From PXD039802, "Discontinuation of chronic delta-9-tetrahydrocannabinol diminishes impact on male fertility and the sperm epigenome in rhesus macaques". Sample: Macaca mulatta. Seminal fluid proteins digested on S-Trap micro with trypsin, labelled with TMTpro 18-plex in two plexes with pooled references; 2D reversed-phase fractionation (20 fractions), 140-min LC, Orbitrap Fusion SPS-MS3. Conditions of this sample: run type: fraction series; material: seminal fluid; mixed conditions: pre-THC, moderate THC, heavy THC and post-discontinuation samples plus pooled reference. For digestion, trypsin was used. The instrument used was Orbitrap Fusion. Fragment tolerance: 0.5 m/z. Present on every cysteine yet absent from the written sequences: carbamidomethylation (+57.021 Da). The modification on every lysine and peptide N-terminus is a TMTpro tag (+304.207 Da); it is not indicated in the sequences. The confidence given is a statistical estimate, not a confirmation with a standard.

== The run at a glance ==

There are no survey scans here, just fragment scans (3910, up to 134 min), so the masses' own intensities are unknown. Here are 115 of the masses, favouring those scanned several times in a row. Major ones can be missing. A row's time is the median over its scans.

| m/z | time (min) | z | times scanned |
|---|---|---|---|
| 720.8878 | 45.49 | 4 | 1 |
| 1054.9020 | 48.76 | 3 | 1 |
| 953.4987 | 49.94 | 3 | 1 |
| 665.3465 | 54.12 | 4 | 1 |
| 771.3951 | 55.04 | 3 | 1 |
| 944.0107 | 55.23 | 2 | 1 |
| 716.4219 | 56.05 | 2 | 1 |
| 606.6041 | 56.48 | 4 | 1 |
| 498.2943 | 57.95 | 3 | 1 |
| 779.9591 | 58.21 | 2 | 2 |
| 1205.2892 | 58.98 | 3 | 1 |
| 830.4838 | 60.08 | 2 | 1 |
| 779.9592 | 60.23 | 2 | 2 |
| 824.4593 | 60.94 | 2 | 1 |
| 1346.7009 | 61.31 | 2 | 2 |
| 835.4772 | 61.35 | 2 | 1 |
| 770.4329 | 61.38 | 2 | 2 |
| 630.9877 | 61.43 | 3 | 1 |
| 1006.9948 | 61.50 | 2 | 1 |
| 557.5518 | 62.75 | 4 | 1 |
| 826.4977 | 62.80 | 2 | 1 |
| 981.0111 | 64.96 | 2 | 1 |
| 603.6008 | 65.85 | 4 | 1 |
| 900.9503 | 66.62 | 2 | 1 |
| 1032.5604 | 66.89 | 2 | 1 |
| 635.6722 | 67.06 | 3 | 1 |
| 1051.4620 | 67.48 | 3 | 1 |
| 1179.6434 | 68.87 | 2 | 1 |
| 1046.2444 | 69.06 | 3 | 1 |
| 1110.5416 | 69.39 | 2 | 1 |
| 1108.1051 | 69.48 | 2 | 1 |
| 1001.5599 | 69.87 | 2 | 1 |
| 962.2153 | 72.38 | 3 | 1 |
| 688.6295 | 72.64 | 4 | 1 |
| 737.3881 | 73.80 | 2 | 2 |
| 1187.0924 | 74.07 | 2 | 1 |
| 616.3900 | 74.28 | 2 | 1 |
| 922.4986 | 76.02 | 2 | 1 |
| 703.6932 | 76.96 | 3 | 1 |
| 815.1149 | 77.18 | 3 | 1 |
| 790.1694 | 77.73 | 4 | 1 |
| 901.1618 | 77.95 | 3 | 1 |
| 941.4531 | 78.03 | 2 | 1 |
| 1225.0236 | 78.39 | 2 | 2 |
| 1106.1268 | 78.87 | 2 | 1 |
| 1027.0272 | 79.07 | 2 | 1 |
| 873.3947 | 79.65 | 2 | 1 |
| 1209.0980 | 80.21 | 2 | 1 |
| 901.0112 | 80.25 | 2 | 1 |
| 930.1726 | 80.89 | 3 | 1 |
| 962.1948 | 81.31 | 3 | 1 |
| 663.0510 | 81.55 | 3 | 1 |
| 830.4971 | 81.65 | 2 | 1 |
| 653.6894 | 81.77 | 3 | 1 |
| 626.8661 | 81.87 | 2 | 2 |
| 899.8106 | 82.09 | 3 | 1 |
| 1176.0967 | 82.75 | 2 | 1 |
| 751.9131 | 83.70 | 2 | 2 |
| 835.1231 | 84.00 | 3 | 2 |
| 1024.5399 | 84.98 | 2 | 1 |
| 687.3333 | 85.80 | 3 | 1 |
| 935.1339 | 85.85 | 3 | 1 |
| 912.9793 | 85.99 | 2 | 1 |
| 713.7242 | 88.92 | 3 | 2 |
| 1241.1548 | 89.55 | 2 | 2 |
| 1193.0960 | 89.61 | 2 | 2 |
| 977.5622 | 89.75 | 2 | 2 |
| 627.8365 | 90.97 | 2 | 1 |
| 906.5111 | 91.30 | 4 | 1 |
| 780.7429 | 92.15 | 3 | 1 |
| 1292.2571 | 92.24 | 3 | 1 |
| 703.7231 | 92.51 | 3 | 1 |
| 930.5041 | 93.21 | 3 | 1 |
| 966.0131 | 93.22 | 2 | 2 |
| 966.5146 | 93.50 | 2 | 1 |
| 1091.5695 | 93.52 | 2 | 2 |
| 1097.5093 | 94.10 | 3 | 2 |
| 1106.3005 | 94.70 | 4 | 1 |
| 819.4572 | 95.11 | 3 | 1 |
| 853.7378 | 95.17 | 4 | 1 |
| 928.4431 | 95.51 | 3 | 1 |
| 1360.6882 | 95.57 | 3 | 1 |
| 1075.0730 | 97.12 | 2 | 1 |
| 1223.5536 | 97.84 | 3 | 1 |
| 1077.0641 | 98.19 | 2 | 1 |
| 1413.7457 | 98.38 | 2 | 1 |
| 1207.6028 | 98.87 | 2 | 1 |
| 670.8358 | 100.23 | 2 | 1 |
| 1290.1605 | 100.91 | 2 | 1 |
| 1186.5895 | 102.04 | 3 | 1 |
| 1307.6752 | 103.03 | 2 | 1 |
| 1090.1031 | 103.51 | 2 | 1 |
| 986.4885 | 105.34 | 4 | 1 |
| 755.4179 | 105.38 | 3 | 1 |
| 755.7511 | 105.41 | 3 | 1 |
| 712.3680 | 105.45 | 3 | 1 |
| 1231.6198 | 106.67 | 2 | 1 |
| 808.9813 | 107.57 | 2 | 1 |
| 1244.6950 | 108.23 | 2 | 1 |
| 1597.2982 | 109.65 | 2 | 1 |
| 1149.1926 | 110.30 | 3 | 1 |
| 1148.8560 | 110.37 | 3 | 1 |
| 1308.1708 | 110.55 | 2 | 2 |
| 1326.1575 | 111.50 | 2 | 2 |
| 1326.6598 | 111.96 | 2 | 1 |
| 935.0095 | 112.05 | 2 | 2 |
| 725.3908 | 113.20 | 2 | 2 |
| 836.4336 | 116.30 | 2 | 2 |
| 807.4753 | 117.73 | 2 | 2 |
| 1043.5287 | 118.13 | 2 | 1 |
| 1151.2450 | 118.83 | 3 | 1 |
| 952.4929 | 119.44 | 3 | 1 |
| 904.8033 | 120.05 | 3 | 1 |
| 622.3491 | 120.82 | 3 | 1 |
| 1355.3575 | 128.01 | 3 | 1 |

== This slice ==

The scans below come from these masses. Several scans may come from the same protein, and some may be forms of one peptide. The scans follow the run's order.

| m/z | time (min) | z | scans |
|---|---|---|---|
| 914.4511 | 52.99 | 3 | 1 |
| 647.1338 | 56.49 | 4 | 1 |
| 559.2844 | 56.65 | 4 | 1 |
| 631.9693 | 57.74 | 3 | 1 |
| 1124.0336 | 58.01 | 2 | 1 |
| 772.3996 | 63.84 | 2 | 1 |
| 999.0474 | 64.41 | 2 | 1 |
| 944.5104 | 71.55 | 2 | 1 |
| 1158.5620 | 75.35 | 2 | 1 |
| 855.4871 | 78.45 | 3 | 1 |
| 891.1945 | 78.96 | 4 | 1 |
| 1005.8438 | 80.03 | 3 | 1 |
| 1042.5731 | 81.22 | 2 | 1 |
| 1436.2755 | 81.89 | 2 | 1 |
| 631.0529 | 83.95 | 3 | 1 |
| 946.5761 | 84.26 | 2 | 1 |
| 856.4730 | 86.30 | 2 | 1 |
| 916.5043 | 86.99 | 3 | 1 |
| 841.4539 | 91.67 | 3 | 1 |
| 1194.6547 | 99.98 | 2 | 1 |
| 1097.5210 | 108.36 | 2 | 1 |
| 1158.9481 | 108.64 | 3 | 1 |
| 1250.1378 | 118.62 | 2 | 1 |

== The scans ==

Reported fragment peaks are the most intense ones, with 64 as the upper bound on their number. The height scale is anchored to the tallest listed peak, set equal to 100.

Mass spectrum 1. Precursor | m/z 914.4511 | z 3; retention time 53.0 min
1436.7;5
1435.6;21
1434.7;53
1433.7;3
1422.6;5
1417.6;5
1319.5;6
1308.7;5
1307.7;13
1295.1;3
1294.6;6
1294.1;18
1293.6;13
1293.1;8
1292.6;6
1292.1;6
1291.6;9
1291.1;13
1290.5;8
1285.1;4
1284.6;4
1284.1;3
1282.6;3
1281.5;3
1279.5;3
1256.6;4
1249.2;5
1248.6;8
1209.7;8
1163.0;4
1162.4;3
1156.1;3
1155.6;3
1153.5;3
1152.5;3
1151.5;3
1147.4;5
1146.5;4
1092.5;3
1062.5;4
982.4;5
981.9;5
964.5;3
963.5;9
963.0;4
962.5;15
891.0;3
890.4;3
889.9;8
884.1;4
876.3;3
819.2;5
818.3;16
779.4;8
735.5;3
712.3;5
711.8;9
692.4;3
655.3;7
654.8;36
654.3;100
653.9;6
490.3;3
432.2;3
Fragment ions:
432.2	y4+
818.3	y7+ +PCE
1307.7	y9+ +GK
654.3	y9++
1422.6	y10+ +N(+0.98)
711.8	y10++
889.9	y13++ +PQM
981.9	y15++ +PS
1162.4	y18++ +CNS
692.4	b3+ +LCN
779.4	b4+ +S
1319.5	b9+
1434.7	b10+ +N(+0.98)
962.5	b12++ +GK
1155.6	b15++ +PCE
1248.6	b17++ +GE
1284.1	b18++ +A
1417.6	b10-NH3+
819.2	y7+ iso1
1308.7	y9+ iso1
1435.6	b10+ iso1
Candidate sequences:
1) LCNSPSPQMN(+0.98)GKPCEGEAR [98%]

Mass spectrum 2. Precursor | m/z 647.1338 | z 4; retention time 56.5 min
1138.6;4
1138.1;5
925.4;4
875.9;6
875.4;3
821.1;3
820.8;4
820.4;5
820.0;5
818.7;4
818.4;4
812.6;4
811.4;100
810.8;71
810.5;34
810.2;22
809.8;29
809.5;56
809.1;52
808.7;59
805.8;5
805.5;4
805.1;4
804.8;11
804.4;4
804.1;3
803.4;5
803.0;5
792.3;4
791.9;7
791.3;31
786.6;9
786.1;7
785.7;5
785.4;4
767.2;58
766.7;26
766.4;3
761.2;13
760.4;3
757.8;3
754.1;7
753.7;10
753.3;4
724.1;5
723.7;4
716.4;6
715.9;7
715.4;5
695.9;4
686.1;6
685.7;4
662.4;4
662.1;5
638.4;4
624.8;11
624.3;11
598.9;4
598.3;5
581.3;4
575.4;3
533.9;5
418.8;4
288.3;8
Fragment ions:
288.3	y2+ +LR
715.4	y6+
695.9	y9++ +NKE
760.4	y10++ +E
875.4	y12++ +TE
624.8	b8+++
767.2	b12+++
804.8	b13+++ +L
808.7	a2+
Candidate sequences:
1) KVTEENKELANELR [99%]

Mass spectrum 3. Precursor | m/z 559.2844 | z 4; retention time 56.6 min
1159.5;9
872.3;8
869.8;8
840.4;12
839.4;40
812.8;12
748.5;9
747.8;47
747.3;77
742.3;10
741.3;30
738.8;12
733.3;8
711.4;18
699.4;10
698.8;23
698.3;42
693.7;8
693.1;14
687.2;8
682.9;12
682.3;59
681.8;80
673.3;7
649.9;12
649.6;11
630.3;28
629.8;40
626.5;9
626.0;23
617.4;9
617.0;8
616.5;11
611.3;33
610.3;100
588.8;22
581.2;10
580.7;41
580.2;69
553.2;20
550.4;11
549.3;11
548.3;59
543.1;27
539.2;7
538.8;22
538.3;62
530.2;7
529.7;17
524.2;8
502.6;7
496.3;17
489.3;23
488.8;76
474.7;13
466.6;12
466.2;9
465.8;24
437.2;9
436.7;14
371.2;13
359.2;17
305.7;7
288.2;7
Fragment ions:
288.2	y2+ +IR
359.2	y3+ +A
496.3	y4+ +H
553.2	y5+ +G
610.3	y6+ +G
305.7	y6++
741.3	y7+ +M
371.2	y7++
872.3	y8+ +M
436.7	y8++
529.7	y10++ +GE
1159.5	y11+ +T
580.2	y11++
629.8	y12++ +V
698.3	y13++ +H
466.2	y13+++
548.3	b3+ +SGV
711.4	b4+ +Y
839.4	b5+ +Q
488.8	b6++ +H
538.3	b7++ +V
588.8	b8++ +T
681.8	b10++ +GE
747.3	b11++ +M
812.8	b12++ +M
869.8	b14++ +GG
649.9	b16+++ +HA
549.3	b3+ iso1
611.3	y6+ iso1
742.3	y7+ iso1
840.4	b5+ iso1
Candidate sequences:
1) SGVYQHVTGEMMGGHAIR [99%]

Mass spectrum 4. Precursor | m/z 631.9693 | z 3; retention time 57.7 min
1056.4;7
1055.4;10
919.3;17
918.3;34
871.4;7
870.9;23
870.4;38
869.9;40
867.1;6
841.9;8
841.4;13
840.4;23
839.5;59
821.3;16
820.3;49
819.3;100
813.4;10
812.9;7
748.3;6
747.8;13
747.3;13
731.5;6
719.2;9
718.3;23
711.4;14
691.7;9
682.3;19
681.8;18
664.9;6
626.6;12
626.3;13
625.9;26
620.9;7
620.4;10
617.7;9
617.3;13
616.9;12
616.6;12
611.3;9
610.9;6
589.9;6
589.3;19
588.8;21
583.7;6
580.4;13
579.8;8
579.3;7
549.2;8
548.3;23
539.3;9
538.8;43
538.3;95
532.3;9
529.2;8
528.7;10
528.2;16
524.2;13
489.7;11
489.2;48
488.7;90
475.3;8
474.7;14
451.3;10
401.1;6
Compared with scan 3, the neutral mass is about 340.22 Da lighter. Recurring here: scan 3's b3+, b4+, b5+, b6++, b7++, b8++, b10++ and b14++. Moved by the same mass, divided by the ion's charge: scan 3's y8+ to 532.3 (y5+ here), y11+ to 819.3 (y8+ here), y13++ to 528.2 (y10++ here).
Fragment ions:
532.3	y5+
718.3	y7+ +GE
819.3	y8+ +T
918.3	y9+ +V
1055.4	y10+ +H
528.2	y10++
548.3	b3+ +SGV
711.4	b4+ +Y
839.5	b5+ +Q
488.7	b6++ +H
538.3	b7++ +V
588.8	b8++ +T
617.3	b9++ +G
681.8	b10++ +E
747.8	b11++ +M
813.4	b12++ +M
841.9	b13++ +G
869.9	b14++ +G
664.9	y12-H2O++
579.8	b8-H2O++
626.3	prec-H2O+++
549.2	b3+ iso1
719.2	y7+ iso1
820.3	y8+ iso1
840.4	b5+ iso1
919.3	y9+ iso1
1056.4	y10+ iso1
Candidate sequences:
1) SGVYQHVTGEMMGGH [99%]

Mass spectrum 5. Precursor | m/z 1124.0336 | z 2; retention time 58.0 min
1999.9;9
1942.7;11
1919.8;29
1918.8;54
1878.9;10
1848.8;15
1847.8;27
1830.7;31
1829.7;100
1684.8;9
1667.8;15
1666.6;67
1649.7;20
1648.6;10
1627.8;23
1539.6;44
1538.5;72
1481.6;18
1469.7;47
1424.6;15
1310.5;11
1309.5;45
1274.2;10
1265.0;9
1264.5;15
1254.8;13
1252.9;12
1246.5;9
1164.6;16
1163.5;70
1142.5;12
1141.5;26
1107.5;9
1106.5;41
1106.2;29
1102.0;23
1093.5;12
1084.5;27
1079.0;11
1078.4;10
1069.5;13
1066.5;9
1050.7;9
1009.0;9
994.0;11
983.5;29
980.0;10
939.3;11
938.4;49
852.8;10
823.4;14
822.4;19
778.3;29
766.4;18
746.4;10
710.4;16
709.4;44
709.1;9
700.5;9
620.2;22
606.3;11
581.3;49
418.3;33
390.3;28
Fragment ions:
620.2	y6+
778.3	y8+ +GT
938.4	y9+ +C
1106.5	y11+ +PA
1163.5	y12+ +G
1264.5	y13+ +T
1424.6	y14+ +C
1481.6	y15+ +G
1538.5	y16+ +G
1666.6	y17+ +Q
1829.7	y18+ +Y
418.3	b1+ +L
581.3	b2+ +Y
709.4	b3+ +Q
766.4	b4+ +G
823.4	b5+ +G
983.5	b6+ +C
1084.5	b7+ +T
1141.5	b8+ +G
1309.5	b10+ +PA
1469.7	b11+ +C
1627.8	b13+ +GT
1684.8	b14+ +G
1847.8	b15+ +Y
1918.8	b16+ +A
1246.5	y13-H2O+
1648.6	y17-H2O+
1649.7	y17-NH3+
1066.5	b7-H2O+
390.3	a1+
710.4	b3+ iso1
939.3	y9+ iso1
1107.5	y11+ iso1
1142.5	b8+ iso1
1164.6	y12+ iso1
1310.5	b10+ iso1
1539.6	y16+ iso1
1830.7	y18+ iso1
1848.8	b15+ iso1
1919.8	b16+ iso1
Candidate sequences:
1) LYQGGCTGPACGTGYAPGR [99%]

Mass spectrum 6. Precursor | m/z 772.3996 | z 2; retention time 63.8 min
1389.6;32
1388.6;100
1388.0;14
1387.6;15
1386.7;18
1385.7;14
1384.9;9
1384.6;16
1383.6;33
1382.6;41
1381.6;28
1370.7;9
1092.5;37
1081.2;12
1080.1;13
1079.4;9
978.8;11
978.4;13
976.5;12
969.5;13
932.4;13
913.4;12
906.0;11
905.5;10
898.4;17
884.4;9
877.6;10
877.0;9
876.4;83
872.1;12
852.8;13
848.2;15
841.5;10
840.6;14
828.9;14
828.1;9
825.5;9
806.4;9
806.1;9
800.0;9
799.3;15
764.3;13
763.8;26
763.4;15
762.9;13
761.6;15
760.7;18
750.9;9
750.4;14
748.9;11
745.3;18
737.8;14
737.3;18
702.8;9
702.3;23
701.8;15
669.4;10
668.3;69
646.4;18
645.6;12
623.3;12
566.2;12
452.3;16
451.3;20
Fragment ions:
646.4	y6+
745.3	y7+ +V
876.4	y8+ +M
1092.5	y10+ +TD
452.3	b1+ +F
668.3	b3+ +TD
799.3	b4+ +M
898.4	b5+ +V
969.5	b6+ +A
763.4	prec-H2O++
669.4	b3+ iso1
Candidate sequences:
1) FTDMVATANNR [99%]

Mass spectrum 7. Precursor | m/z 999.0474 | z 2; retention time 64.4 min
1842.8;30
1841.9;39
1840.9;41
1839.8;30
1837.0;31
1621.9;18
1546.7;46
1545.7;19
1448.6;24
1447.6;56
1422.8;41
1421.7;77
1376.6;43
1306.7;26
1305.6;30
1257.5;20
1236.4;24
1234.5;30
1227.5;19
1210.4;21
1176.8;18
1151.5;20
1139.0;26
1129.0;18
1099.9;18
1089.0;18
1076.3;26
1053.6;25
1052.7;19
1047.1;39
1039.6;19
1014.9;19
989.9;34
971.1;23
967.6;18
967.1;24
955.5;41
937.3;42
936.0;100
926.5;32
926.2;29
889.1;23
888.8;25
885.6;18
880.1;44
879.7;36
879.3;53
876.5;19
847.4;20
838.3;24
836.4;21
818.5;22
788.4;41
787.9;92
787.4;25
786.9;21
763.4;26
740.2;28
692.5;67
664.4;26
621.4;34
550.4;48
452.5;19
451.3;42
Fragment ions:
451.3	y1+ +K
550.4	y2+ +V
621.4	y3+ +A
692.5	y4+ +A
763.4	y5+ +A
926.5	y6+ +Y
1621.9	y12+
740.2	b4+
1234.5	b8+
1305.6	b9+ +A
1376.6	b10+ +A
1447.6	b11+ +A
1546.7	b12+ +V
989.9	prec-H2O++
1306.7	b9+ iso1
1448.6	b11+ iso1
Candidate sequences:
1) ANSYTTEYAAAVK [99%]

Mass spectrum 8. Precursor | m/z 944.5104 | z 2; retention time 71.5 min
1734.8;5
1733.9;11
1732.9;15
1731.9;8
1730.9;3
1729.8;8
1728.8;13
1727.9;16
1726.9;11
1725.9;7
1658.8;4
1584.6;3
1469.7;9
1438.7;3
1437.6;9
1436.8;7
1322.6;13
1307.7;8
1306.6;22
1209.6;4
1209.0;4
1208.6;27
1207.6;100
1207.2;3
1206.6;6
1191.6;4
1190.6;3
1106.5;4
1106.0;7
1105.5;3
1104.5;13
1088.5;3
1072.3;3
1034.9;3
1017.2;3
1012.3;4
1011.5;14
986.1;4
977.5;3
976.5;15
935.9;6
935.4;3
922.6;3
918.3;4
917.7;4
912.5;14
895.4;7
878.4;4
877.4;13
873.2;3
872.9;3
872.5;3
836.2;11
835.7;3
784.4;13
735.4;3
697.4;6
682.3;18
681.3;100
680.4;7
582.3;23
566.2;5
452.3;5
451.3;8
Fragment ions:
451.3	y1+ +K
582.3	y2+ +M
697.4	y3+ +D
784.4	y4+ +S
912.5	y5+ +Q
1011.5	y6+ +V
1207.6	y8+ +PV
1322.6	y9+ +D
1436.8	y10+ +N
452.3	b1+ +F
566.2	b2+ +N
681.3	b3+ +D
877.4	b5+ +PV
976.5	b6+ +V
1104.5	b7+ +Q
1191.6	b8+ +S
1306.6	b9+ +D
1437.6	b10+ +M
680.4	y3-NH3+
895.4	y5-NH3+
1190.6	y8-NH3+
935.4	prec-H2O++
682.3	b3+ iso1
878.4	b5+ iso1
977.5	b6+ iso1
1012.3	y6+ iso1
1105.5	b7+ iso1
1208.6	y8+ iso1
1307.7	b9+ iso1
1438.7	b10+ iso1
Candidate sequences:
1) FNDPVVQSDMK [99%]

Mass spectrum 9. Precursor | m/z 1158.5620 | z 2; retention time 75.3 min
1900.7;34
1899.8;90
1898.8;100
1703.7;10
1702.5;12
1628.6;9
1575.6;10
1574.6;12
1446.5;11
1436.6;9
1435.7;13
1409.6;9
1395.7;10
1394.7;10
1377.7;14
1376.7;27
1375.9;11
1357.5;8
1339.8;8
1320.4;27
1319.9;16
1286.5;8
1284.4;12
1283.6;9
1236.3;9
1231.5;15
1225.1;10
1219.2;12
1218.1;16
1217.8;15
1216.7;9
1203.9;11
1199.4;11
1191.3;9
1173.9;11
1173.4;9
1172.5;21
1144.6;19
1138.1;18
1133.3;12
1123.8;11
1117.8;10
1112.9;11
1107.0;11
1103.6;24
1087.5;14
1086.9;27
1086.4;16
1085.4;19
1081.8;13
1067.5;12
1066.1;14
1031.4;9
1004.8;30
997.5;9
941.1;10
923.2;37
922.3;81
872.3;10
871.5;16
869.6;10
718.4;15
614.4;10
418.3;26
Fragment ions:
922.3	y7+
1085.4	y8+ +Y
1172.5	y9+ +S
1574.6	y12+ +ECL
1898.8	y15+ +PVQ
418.3	b1+ +L
614.4	b3+ +PV
871.5	b5+ +QE
1031.4	b6+ +C
1144.6	b7+ +L
1394.7	b9+ +SY
1376.7	b9-H2O+
872.3	b5+ iso1
923.2	y7+ iso1
1086.4	y8+ iso1
1173.4	y9+ iso1
1395.7	b9+ iso1
1575.6	y12+ iso1
1899.8	y15+ iso1
Candidate sequences:
1) LPVQECLSYPTCTQCR [99%]

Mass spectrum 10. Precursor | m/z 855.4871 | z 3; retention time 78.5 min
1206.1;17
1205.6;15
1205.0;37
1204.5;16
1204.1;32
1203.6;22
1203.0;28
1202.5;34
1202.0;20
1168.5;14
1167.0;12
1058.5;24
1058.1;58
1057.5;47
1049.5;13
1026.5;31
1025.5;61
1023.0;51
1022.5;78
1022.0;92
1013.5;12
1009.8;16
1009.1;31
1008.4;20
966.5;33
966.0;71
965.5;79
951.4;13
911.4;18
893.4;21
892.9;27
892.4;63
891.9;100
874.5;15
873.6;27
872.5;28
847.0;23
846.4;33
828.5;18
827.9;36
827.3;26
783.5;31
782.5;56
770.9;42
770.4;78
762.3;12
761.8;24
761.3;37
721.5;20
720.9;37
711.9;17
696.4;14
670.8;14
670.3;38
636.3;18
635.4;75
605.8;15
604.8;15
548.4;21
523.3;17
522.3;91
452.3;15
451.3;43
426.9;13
Fragment ions:
451.3	y1+ +K
522.3	y2+ +A
635.4	y3+ +L
782.5	y4+ +F
911.4	y5+ +E
1025.5	y6+ +N
426.9	b2++ +KD
605.8	b5++ +TEQ
670.3	b6++ +E
720.9	b7++ +T
770.4	b8++ +V
827.9	b9++ +N
891.9	b10++ +E
965.5	b11++ +F
1022.0	b12++ +L
1058.1	b13++ +A
711.9	b7-H2O++
452.3	y1+ iso1
523.3	y2+ iso1
636.3	y3+ iso1
783.5	y4+ iso1
1026.5	y6+ iso1
Candidate sequences:
1) KDTEQETVNEFLAK [99%]

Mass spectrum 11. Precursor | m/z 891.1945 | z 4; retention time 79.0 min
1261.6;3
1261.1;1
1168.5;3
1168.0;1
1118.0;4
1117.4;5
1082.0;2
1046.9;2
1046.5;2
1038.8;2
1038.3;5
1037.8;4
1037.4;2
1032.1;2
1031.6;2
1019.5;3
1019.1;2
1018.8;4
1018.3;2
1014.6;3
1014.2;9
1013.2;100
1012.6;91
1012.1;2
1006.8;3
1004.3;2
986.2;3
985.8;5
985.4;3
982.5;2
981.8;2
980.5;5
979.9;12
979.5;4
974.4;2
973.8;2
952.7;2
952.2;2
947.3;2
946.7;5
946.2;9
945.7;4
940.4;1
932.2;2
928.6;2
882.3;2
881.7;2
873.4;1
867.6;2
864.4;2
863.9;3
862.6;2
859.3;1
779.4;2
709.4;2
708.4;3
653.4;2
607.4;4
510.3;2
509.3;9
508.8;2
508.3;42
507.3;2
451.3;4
Fragment ions:
451.3	y1+ +K
508.3	y2+ +G
607.4	y3+ +V
708.4	y4+ +T
946.2	b10++
1082.0	b13++ +AEA
1117.4	b14++ +A
709.4	y4+ iso1
Candidate sequences:
1) TWQDCDYKDAAEAATGECTATVGK selected as M+1 [99%]

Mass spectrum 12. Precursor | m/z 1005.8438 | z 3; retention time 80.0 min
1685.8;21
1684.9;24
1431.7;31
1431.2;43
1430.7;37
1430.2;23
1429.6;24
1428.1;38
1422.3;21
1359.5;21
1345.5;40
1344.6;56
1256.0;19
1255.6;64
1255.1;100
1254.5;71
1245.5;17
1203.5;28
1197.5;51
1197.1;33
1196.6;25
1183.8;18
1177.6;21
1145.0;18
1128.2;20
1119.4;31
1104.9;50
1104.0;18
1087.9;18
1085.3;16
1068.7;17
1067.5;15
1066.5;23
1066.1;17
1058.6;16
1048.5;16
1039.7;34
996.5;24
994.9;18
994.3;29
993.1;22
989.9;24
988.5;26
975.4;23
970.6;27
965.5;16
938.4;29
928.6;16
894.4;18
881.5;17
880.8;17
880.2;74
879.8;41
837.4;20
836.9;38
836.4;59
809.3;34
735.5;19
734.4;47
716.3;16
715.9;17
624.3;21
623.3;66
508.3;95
Fragment ions:
508.3	y2+ +GK
623.3	y3+ +D
809.3	y4+ +W
938.4	y5+ +E
1066.5	y6+ +Q
1203.5	y7+ +H
1430.7	y9+ +VQ
715.9	y9++
836.4	y12++ +GAL
734.4	b4+
894.4	b5+ +C
1344.6	b9+
1684.9	b13+
975.4	b15++ +QH
1039.7	b16++ +Q
1104.0	b17++ +E
1197.5	b18++ +W
1255.1	b19++ +D
1048.5	y6-H2O+
1245.5	b19-H2O++
624.3	y3+ iso1
735.5	b4+ iso1
1067.5	y6+ iso1
1345.5	b9+ iso1
1685.8	b13+ iso1
Candidate sequences:
1) TQTVCSFTDGALVQHQEWDGK [99%]

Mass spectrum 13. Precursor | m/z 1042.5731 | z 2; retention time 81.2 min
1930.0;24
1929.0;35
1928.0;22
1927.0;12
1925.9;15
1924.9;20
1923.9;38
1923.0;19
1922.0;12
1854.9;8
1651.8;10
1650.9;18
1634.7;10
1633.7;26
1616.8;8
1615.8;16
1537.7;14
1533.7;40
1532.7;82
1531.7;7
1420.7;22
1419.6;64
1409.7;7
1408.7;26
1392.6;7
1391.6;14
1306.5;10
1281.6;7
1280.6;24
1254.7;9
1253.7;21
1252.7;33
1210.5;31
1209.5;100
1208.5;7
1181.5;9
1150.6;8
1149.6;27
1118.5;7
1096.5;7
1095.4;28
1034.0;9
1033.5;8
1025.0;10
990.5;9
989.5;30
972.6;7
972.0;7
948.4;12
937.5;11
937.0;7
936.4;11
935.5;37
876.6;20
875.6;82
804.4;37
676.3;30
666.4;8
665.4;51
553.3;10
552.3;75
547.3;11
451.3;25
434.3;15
Fragment ions:
451.3	y1+ +K
552.3	y2+ +T
665.4	y3+ +I
875.6	y5+ +PI
989.5	y6+ +N
1149.6	y7+ +C
1280.6	y8+ +M
1408.7	y9+ +Q
1537.7	y10+ +E
1650.9	y11+ +L
547.3	b2+ +EL
676.3	b3+ +E
804.4	b4+ +Q
935.5	b5+ +M
1095.4	b6+ +C
1209.5	b7+ +N
1306.5	b8+ +P
1419.6	b9+ +I
1532.7	b10+ +I
1633.7	b11+ +T
972.6	y6-NH3+
1615.8	b11-H2O+
1181.5	a7+
434.3	b1+ or y1-NH3+
1391.6	y9-NH3+ or a9+
1033.5	prec-H2O++
553.3	y2+ iso1
666.4	y3+ iso1
876.6	y5+ iso1
936.4	b5+ iso1
990.5	y6+ iso1
1096.5	b6+ iso1
1150.6	y7+ iso1
1210.5	b7+ iso1
1281.6	y8+ iso1
1409.7	y9+ iso1
1420.7	b9+ iso1
1533.7	b10+ iso1
1616.8	b11-H2O+ iso1
1634.7	b11+ iso1
1651.8	y11+ iso1
Candidate sequences:
1) ELEQMCNPIITK [99%]

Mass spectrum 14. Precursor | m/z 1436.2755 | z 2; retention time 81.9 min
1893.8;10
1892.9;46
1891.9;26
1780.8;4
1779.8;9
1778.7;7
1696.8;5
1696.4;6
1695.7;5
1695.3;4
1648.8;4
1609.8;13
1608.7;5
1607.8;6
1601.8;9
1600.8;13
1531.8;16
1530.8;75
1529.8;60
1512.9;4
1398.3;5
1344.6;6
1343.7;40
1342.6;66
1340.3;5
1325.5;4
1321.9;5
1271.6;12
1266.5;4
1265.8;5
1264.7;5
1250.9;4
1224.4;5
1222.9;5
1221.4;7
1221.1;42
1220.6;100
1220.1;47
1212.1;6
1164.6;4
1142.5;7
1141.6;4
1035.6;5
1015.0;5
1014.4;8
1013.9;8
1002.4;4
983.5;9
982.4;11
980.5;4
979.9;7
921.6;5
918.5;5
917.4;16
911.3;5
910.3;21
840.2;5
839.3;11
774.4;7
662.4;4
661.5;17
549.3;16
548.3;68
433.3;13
Fragment ions:
548.3	y2+ +PK
661.5	y3+ +I
774.4	y4+ +I
921.6	y5+ +F
1035.6	y6+ +N
1264.7	y8+ +TQ
1529.8	y11+ +PPA
1600.8	y12+ +A
1220.6	y20++
839.3	b5+
1142.5	b8+ +SSE
1271.6	b9+ +E
1342.6	b10+ +A
1607.8	b13+ +PPA
1512.9	y11-NH3+
1325.5	b10-NH3+
433.3	b1+ or y1-H2O+
549.3	y2+ iso1
662.4	y3+ iso1
840.2	b5+ iso1
1265.8	y8+ iso1
1343.7	b10+ iso1
1601.8	y12+ iso1
1608.7	b13+ iso1
Candidate sequences:
1) QPPPDSSEEAPPATQNFIIPK [99%]

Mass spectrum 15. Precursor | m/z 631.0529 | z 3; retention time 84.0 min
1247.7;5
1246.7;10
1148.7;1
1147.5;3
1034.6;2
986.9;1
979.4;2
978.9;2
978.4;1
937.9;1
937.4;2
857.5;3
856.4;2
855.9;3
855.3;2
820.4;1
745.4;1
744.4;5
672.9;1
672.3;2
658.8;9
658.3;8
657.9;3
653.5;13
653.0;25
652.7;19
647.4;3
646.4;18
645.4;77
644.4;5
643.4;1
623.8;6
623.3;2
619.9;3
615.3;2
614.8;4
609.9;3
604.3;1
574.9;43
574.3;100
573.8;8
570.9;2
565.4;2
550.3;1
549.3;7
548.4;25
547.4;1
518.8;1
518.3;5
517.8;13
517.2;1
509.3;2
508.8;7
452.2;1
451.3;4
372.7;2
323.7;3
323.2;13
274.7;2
Fragment ions:
451.3	y1+ +K
548.4	y2+ +P
274.7	y2++
645.4	y3+ +P
323.2	y3++
744.4	y4+ +V
857.5	y5+ +I
644.4	y9++
1034.6	b7+
517.8	b7++
1147.5	b8+ +I
574.3	b8++
1246.7	b9+ +V
623.8	b9++
508.8	b7-H2O++
565.4	b8-H2O++
614.8	b9-H2O++
452.2	y1+ iso1
549.3	y2+ iso1
646.4	y3+ iso1
745.4	y4+ iso1
1148.7	b8+ iso1
1247.7	b9+ iso1
Candidate sequences:
1) ADLSETIIVPPK [99%]

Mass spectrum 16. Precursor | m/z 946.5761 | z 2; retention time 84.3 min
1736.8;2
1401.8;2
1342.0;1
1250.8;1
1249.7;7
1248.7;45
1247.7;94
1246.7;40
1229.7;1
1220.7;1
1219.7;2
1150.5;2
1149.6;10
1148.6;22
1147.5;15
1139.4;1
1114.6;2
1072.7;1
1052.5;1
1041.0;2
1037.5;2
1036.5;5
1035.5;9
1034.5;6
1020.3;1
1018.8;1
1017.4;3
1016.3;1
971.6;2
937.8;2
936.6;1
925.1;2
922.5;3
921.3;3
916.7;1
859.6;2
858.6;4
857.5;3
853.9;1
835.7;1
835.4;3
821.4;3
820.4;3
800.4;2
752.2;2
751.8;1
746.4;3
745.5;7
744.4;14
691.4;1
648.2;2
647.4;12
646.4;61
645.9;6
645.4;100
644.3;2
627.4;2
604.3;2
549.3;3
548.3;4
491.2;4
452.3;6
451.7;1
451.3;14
Fragment ions:
451.3	y1+ +K
548.3	y2+ +P
645.4	y3+ +P
744.4	y4+ +V
857.5	y5+ +I
491.2	b2+ +AD
604.3	b3+ +L
820.4	b5+ +SE
921.3	b6+ +T
1034.5	b7+ +I
1147.5	b8+ +I
1246.7	b9+ +V
627.4	y3-H2O+
745.5	y4+ iso1
Candidate sequences:
1) ADLSETIIVPPK selected as M+1 [99%]

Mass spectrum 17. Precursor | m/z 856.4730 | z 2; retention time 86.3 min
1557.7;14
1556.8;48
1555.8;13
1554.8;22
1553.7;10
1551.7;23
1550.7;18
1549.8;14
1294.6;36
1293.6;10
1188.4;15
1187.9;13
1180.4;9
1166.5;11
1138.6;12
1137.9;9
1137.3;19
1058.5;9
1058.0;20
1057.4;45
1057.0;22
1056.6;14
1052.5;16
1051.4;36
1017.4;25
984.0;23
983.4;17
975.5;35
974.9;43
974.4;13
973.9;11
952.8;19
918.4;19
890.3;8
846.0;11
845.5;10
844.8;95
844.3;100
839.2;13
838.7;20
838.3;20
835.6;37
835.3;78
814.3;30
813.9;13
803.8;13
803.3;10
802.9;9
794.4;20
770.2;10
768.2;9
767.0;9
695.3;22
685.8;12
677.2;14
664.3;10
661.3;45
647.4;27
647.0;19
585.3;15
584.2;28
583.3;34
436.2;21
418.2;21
Fragment ions:
695.3	y5+
794.4	y6+ +V
1051.4	y8+ +QE
1166.5	y9+ +D
1294.6	y10+ +Q
418.2	b1+ +I
661.3	b3+ +QD
918.4	b5+ +QE
1017.4	b6+ +V
1052.5	y8+ iso1
Candidate sequences:
1) IQDQEVPYIFR [98%]

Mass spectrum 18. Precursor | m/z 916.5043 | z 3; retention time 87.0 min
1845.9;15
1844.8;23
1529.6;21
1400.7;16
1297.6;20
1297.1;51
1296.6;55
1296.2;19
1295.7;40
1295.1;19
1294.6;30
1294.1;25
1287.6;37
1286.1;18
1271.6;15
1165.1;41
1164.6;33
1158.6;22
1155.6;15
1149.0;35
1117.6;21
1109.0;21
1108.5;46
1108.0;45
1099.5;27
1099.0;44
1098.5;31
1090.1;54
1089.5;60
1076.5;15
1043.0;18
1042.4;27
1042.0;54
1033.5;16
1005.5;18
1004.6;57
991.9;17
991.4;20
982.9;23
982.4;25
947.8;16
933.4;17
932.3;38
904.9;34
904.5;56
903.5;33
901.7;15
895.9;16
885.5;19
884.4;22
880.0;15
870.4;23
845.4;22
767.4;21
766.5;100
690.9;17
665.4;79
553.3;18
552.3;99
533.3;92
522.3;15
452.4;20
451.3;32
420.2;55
Fragment ions:
451.3	y1+ +K
552.3	y2+ +T
665.4	y3+ +I
766.5	y4+ +T
903.5	y5+ +H
1004.6	y6+ +T
1117.6	y7+ +L
1108.5	y17++
1165.1	y18++ +I
420.2	b1+ +D
533.3	b2+ +I
845.4	b5+ +PTN
932.3	b6+ +S
1158.6	b8+ +PE
1271.6	b9+ +L
1400.7	b10+ +E
1529.6	b11+ +E
1844.8	b14+ +TLT
991.4	b15++ +H
1042.0	b16++ +T
1099.0	b17++ +I
1149.0	b18++ +T
1155.6	y18-H2O++
982.4	b15-H2O++
1089.5	b17-H2O++
1033.5	b16-NH3++ or b16-H2O++
553.3	y2+ iso1
767.4	y4+ iso1
933.4	b6+ iso1
1005.5	y6+ iso1
1845.9	b14+ iso1
Candidate sequences:
1) DIPTNSPELEETLTHTITK [99%]

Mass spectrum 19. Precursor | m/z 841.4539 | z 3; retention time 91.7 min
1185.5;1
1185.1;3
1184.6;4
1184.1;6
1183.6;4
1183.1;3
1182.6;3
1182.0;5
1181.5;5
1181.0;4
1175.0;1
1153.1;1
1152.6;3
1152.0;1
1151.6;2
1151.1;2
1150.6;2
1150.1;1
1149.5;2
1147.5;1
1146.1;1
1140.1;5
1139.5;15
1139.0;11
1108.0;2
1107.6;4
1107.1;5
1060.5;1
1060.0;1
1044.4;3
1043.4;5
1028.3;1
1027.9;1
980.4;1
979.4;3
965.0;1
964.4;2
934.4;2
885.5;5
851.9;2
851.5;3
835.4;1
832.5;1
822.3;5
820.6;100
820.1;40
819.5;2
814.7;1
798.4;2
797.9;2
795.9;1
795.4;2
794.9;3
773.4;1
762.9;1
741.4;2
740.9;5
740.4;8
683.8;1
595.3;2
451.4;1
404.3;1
Fragment ions:
740.4	y10++
1043.4	b6+
794.9	b8++ +LK
851.5	b9++ +L
1139.0	b14++
1044.4	b6+ iso1
Candidate sequences:
1) VM(+15.99)FTEDLKLPESFDAR [90%]

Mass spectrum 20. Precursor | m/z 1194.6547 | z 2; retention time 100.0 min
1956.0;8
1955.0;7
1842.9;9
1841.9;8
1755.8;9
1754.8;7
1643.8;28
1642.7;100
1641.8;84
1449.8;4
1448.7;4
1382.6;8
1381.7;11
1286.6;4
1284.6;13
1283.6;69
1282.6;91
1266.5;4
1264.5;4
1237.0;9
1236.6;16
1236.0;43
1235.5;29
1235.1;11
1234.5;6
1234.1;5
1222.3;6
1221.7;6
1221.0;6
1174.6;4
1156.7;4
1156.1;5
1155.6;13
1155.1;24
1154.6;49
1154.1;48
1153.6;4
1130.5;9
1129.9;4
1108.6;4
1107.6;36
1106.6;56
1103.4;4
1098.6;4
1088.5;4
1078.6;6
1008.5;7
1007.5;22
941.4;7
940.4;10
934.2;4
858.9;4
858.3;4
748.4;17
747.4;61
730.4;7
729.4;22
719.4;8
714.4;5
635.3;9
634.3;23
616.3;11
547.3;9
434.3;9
Fragment ions:
714.4	y6+
940.4	y8+ +PE
1098.6	y10+ +GT
1282.6	y12+ +PS
1381.7	y13+ +V
1641.8	y15+ +PY
1754.8	y16+ +L
1841.9	y17+ +S
1955.0	y18+ +L
434.3	b1+ +E
547.3	b2+ +L
634.3	b3+ +S
747.4	b4+ +L
1007.5	b6+ +PY
1106.6	b7+ +V
1448.7	b11+
1264.5	y12-H2O+
616.3	b3-H2O+
729.4	b4-H2O+
1088.5	b7-H2O+
719.4	a4+
1078.6	a7+
635.3	b3+ iso1
748.4	b4+ iso1
941.4	y8+ iso1
1008.5	b6+ iso1
1107.6	b7+ iso1
1283.6	y12+ iso1
1382.6	y13+ iso1
1642.7	y15+ iso1
1755.8	y16+ iso1
1842.9	y17+ iso1
1956.0	y18+ iso1
Candidate sequences:
1) ELSLPYVPSGTPELEVPTR [99%]

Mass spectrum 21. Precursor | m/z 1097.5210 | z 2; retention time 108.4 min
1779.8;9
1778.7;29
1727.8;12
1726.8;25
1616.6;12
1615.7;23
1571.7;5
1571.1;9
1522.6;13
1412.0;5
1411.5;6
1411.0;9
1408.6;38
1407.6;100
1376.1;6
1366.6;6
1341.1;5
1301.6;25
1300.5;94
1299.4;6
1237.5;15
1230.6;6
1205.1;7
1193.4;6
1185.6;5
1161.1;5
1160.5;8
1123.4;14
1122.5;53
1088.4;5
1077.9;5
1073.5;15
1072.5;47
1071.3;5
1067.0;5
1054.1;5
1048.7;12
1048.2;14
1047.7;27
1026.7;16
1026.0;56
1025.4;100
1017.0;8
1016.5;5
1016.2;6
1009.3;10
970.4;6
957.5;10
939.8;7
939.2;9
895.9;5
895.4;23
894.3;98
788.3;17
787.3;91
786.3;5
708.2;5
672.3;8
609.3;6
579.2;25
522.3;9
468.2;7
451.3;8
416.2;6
Fragment ions:
416.2	y4+
579.2	y5+ +Y
708.2	y6+ +E
894.3	y7+ +W
1009.3	y8+ +D
1122.5	y9+ +L
1237.5	y10+ +D
1407.6	y12+ +GL
1522.6	y13+ +D
1726.8	y15+ +GF
468.2	b1+ +Y
672.3	b3+ +GF
787.3	b4+ +D
957.5	b6+ +GL
1072.5	b7+ +D
1185.6	b8+ +L
1300.5	b9+ +D
1615.7	b11+ +WE
1778.7	b12+ +Y
1088.4	prec-H2O++
788.3	b4+ iso1
895.4	y7+ iso1
1073.5	b7+ iso1
1123.4	y9+ iso1
1301.6	b9+ iso1
1408.6	y12+ iso1
1616.6	b11+ iso1
1727.8	y15+ iso1
1779.8	b12+ iso1
Candidate sequences:
1) YGFDGLDLDWEYPGSR [99%]

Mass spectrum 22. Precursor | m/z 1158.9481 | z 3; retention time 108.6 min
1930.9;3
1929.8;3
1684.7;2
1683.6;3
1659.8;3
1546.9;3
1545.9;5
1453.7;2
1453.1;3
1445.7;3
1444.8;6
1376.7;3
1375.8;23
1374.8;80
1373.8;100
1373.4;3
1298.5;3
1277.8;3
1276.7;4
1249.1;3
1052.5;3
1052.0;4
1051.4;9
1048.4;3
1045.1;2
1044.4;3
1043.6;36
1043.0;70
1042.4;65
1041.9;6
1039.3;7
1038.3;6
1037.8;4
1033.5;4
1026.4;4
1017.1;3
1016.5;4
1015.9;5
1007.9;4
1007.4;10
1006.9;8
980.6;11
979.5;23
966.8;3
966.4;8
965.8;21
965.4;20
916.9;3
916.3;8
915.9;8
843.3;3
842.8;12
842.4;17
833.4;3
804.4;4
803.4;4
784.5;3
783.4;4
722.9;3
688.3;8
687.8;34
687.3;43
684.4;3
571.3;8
Fragment ions:
571.3	y5+
684.4	y6+ +I
783.4	y7+ +V
979.5	y9+ +PV
1276.7	y12+ +PSL
1373.8	y13+ +P
687.3	y13++
1444.8	y14+ +A
722.9	y14++
1545.9	y15+ +T
1026.4	b6+
1298.5	b9+ +SGQ
1683.6	b13+
842.4	b13++
1929.8	b15+ +FV
965.8	b15++
1015.9	b16++ +T
1051.4	b17++ +A
1006.9	b16-H2O++
1043.0	b17-H2O++
784.5	y7+ iso1
980.6	y9+ iso1
1277.8	y12+ iso1
1374.8	y13+ iso1
1445.7	y14+ iso1
1546.9	y15+ iso1
1684.7	b13+ iso1
1930.9	b15+ iso1
Candidate sequences:
1) ATEEYQSGQGTQVFVTAPPSLPVVIGPLER [90%]

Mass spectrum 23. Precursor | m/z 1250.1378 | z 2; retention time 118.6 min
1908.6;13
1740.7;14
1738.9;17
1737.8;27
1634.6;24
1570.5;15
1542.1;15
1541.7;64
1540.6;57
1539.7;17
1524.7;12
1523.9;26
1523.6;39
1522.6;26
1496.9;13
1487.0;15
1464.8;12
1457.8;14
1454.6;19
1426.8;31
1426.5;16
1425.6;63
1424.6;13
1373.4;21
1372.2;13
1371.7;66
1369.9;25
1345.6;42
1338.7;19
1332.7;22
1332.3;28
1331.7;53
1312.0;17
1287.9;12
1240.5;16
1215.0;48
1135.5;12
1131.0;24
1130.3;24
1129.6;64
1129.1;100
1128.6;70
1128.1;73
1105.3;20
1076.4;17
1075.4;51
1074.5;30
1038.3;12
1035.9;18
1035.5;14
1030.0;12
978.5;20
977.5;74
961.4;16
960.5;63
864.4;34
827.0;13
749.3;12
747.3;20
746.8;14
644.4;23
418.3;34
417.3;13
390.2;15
Fragment ions:
864.4	y8+
977.5	y9+ +I
1338.7	y12+ +VFD
1425.6	y13+ +S
1539.7	y14+ +N
418.3	b1+ +I
644.4	b3+ +PE
960.5	b7+
1074.5	b8+ +N
1522.6	b12+
390.2	a1+
961.4	b7+ iso1
978.5	y9+ iso1
1426.5	y13+ iso1
Candidate sequences:
1) IPESGGDNSVFDIFELTGAAR [90%]

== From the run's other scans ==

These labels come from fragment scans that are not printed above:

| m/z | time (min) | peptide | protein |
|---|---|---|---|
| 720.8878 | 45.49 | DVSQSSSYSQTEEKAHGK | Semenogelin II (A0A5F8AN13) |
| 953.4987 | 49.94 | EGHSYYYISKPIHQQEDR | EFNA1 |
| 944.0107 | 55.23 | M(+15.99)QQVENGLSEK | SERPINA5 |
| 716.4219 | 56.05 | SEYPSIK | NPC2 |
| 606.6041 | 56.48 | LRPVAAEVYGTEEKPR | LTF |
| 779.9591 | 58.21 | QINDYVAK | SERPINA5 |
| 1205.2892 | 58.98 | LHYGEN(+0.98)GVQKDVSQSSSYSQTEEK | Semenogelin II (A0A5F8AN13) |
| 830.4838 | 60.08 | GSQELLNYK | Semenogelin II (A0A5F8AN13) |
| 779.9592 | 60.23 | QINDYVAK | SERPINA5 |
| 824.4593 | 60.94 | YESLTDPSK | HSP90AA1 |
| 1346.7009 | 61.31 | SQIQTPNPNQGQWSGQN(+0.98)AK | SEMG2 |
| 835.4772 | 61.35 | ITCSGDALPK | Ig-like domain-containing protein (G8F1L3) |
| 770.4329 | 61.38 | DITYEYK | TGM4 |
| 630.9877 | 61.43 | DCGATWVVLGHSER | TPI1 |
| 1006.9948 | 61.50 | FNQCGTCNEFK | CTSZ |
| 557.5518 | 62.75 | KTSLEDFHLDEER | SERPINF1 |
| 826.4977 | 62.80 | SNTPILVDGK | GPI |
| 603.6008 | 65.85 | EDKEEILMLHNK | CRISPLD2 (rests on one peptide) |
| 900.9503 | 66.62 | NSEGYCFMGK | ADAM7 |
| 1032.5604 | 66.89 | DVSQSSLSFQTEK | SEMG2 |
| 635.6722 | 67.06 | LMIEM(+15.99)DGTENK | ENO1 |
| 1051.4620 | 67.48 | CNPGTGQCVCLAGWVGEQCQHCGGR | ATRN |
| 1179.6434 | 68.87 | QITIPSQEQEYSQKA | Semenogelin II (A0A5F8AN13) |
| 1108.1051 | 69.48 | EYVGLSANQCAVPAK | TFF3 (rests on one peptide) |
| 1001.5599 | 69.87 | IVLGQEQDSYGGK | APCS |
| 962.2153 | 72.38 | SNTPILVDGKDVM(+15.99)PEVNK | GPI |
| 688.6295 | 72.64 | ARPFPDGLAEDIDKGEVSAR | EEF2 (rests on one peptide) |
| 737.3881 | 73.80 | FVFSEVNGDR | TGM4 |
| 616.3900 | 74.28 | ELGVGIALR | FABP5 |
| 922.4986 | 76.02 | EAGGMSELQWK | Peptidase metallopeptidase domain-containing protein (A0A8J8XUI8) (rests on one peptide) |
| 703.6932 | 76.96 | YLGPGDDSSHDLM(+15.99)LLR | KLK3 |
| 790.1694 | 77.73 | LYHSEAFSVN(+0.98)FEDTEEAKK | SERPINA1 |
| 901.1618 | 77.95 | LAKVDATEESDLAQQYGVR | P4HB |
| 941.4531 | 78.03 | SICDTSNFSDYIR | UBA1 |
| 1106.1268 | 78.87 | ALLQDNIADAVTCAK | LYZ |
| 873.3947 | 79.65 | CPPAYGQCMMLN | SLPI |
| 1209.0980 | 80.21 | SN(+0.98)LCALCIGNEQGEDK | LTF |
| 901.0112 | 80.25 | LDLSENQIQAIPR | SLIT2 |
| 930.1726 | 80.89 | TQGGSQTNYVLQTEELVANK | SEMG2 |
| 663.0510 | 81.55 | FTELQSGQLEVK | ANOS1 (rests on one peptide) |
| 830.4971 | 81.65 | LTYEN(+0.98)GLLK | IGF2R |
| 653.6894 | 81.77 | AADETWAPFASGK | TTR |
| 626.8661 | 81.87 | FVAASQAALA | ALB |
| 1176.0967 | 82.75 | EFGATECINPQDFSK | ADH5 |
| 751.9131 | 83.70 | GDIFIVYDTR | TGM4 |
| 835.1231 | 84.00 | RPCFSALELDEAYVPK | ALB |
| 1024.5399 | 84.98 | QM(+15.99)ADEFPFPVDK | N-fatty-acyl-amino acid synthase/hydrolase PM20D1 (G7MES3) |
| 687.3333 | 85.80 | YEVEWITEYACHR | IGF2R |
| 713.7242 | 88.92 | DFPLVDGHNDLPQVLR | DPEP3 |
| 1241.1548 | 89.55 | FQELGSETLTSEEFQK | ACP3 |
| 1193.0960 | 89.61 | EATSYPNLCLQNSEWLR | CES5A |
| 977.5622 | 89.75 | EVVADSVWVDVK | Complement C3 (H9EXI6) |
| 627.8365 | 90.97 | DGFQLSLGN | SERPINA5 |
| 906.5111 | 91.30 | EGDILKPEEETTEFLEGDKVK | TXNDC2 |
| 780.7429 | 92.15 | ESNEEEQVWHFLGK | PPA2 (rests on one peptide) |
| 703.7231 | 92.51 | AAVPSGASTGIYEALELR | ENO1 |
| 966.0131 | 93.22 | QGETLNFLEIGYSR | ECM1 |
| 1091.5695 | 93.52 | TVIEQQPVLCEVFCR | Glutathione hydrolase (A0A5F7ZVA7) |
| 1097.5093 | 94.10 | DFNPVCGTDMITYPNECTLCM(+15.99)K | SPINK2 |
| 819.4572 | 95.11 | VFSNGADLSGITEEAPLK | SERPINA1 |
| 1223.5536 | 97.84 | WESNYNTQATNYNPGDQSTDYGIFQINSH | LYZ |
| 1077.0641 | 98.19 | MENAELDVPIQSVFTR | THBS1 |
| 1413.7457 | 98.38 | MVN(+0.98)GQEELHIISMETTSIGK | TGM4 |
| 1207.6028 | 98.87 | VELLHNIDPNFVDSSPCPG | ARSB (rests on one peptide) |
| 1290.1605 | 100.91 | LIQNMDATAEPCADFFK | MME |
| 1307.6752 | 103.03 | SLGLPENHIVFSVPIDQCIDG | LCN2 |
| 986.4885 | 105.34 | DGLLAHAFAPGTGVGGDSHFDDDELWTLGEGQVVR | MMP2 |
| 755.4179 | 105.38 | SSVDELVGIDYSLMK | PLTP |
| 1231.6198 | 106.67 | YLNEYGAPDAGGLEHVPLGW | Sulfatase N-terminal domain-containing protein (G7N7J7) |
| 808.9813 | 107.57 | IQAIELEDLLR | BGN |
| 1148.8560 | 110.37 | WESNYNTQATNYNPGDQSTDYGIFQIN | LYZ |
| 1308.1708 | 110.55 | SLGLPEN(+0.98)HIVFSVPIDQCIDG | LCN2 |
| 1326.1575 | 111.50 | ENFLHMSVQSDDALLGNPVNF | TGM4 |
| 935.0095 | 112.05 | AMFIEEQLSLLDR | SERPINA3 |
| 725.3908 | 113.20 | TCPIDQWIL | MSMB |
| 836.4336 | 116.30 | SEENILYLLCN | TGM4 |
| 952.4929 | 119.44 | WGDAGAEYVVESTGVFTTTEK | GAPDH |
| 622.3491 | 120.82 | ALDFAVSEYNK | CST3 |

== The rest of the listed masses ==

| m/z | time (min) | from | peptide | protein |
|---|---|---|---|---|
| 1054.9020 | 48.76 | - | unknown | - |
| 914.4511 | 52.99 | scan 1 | LCNSPSPQMN(+0.98)GKPCEGEAR | THBS1 |
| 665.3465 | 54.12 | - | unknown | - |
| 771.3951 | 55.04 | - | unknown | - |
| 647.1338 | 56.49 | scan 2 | KVTEENKELANELR | THBS1 |
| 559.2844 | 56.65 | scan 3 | SGVYQHVTGEMMGGHAIR | CTSB |
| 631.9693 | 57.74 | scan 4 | SGVYQHVTGEMMGGH | CTSB |
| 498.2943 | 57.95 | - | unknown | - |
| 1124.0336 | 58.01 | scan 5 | LYQGGCTGPACGTGYAPGR | HSPA1L |
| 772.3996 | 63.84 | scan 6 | FTDMVATANNR | CHIT1 |
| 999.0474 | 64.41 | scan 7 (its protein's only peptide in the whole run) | ANSYTTEYAAAVK | IGHV3-13 (rests on one peptide) |
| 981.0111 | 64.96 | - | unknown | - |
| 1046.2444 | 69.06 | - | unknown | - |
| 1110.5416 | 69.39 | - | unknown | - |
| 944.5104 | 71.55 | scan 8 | FNDPVVQSDMK | HSPA1L |
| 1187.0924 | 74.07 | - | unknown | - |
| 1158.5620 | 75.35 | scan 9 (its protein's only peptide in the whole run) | LPVQECLSYPTCTQCR | PLXNB2 (rests on one peptide) |
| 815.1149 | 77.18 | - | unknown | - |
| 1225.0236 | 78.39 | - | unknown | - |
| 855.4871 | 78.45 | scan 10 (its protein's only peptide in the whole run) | KDTEQETVNEFLAK | PRKACG (rests on one peptide) |
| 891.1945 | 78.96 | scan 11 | TWQDCDYKDAAEAATGECTATVGK selected as M+1 | KNG1 |
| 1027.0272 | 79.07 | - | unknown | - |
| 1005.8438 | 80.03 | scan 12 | TQTVCSFTDGALVQHQEWDGK | FABP5 |
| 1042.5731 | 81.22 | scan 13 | ELEQMCNPIITK | HSPA1L |
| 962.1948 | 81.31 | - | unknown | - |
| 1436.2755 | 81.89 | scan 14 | QPPPDSSEEAPPATQNFIIPK | PTPA |
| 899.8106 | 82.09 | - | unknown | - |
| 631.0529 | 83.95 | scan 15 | ADLSETIIVPPK | Ig-like domain-containing protein (A0A5F8A179) |
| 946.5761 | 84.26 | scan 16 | ADLSETIIVPPK selected as M+1 | Ig-like domain-containing protein (A0A5F8A179) |
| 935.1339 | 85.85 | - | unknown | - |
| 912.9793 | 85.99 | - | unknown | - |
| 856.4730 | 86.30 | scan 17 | IQDQEVPYIFR | CHIT1 |
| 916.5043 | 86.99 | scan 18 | DIPTNSPELEETLTHTITK | KNG1 |
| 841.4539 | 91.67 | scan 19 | VM(+15.99)FTEDLKLPESFDAR | CTSB |
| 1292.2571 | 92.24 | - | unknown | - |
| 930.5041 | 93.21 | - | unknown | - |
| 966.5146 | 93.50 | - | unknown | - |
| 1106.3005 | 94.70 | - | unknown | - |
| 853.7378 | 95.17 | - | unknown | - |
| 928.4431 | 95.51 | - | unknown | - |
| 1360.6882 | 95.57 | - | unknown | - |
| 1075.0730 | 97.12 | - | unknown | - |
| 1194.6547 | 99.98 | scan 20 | ELSLPYVPSGTPELEVPTR | CHIT1 |
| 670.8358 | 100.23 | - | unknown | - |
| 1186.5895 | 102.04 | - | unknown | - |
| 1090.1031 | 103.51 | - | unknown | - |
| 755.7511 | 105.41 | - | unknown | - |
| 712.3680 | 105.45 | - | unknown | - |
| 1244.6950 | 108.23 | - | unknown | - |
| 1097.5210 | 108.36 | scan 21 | YGFDGLDLDWEYPGSR | CHIT1 |
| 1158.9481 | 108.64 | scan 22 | ATEEYQSGQGTQVFVTAPPSLPVVIGPLER | Ig-like domain-containing protein (A0A5F8A179) |
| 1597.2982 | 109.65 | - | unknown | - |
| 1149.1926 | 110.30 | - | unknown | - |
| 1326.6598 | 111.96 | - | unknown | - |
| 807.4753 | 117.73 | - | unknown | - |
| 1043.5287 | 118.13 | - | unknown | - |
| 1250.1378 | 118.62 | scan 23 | IPESGGDNSVFDIFELTGAAR | THBS1 |
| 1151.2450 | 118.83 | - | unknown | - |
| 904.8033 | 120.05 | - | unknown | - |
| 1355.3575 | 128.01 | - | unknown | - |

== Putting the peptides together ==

- Scans 1, 2 and 23: 3 peptides of Thrombospondin-1 (THBS1, F6WIY2). These scans cover residues 21-41, 300-313 and 461-479 of its 1170 residues.
- Scans 3, 4 and 19: 3 peptides of Cathepsin B (CTSB, A0A5F7ZQG5). These scans cover residues 72-87 and 264-281 of its 453 residues.
- Scans 5, 8 and 13: 3 peptides of Heat shock 70 kDa protein 1-like (HSPA1L, F7CZ86). These scans cover residues 80-90 and 600-630 of its 641 residues.
- Scans 6, 17, 20 and 21: 4 peptides of Chitotriosidase-1 (CHIT1, F7E1Y2). These scans cover residues 121-131, 145-160, 332-342 and 399-417 of its 481 residues.
- Scans 11 and 18: 2 peptides of Cystatin kininogen-type domain-containing protein (KNG1, G7MK69). These scans cover residues 90-113 and 270-288 of its 644 residues.
- Scans 15, 16 and 22: 2 peptides of Ig-like domain-containing protein (LOC717432, A0A5F8A179). These scans cover residues 241-270 and 354-365 of its 467 residues.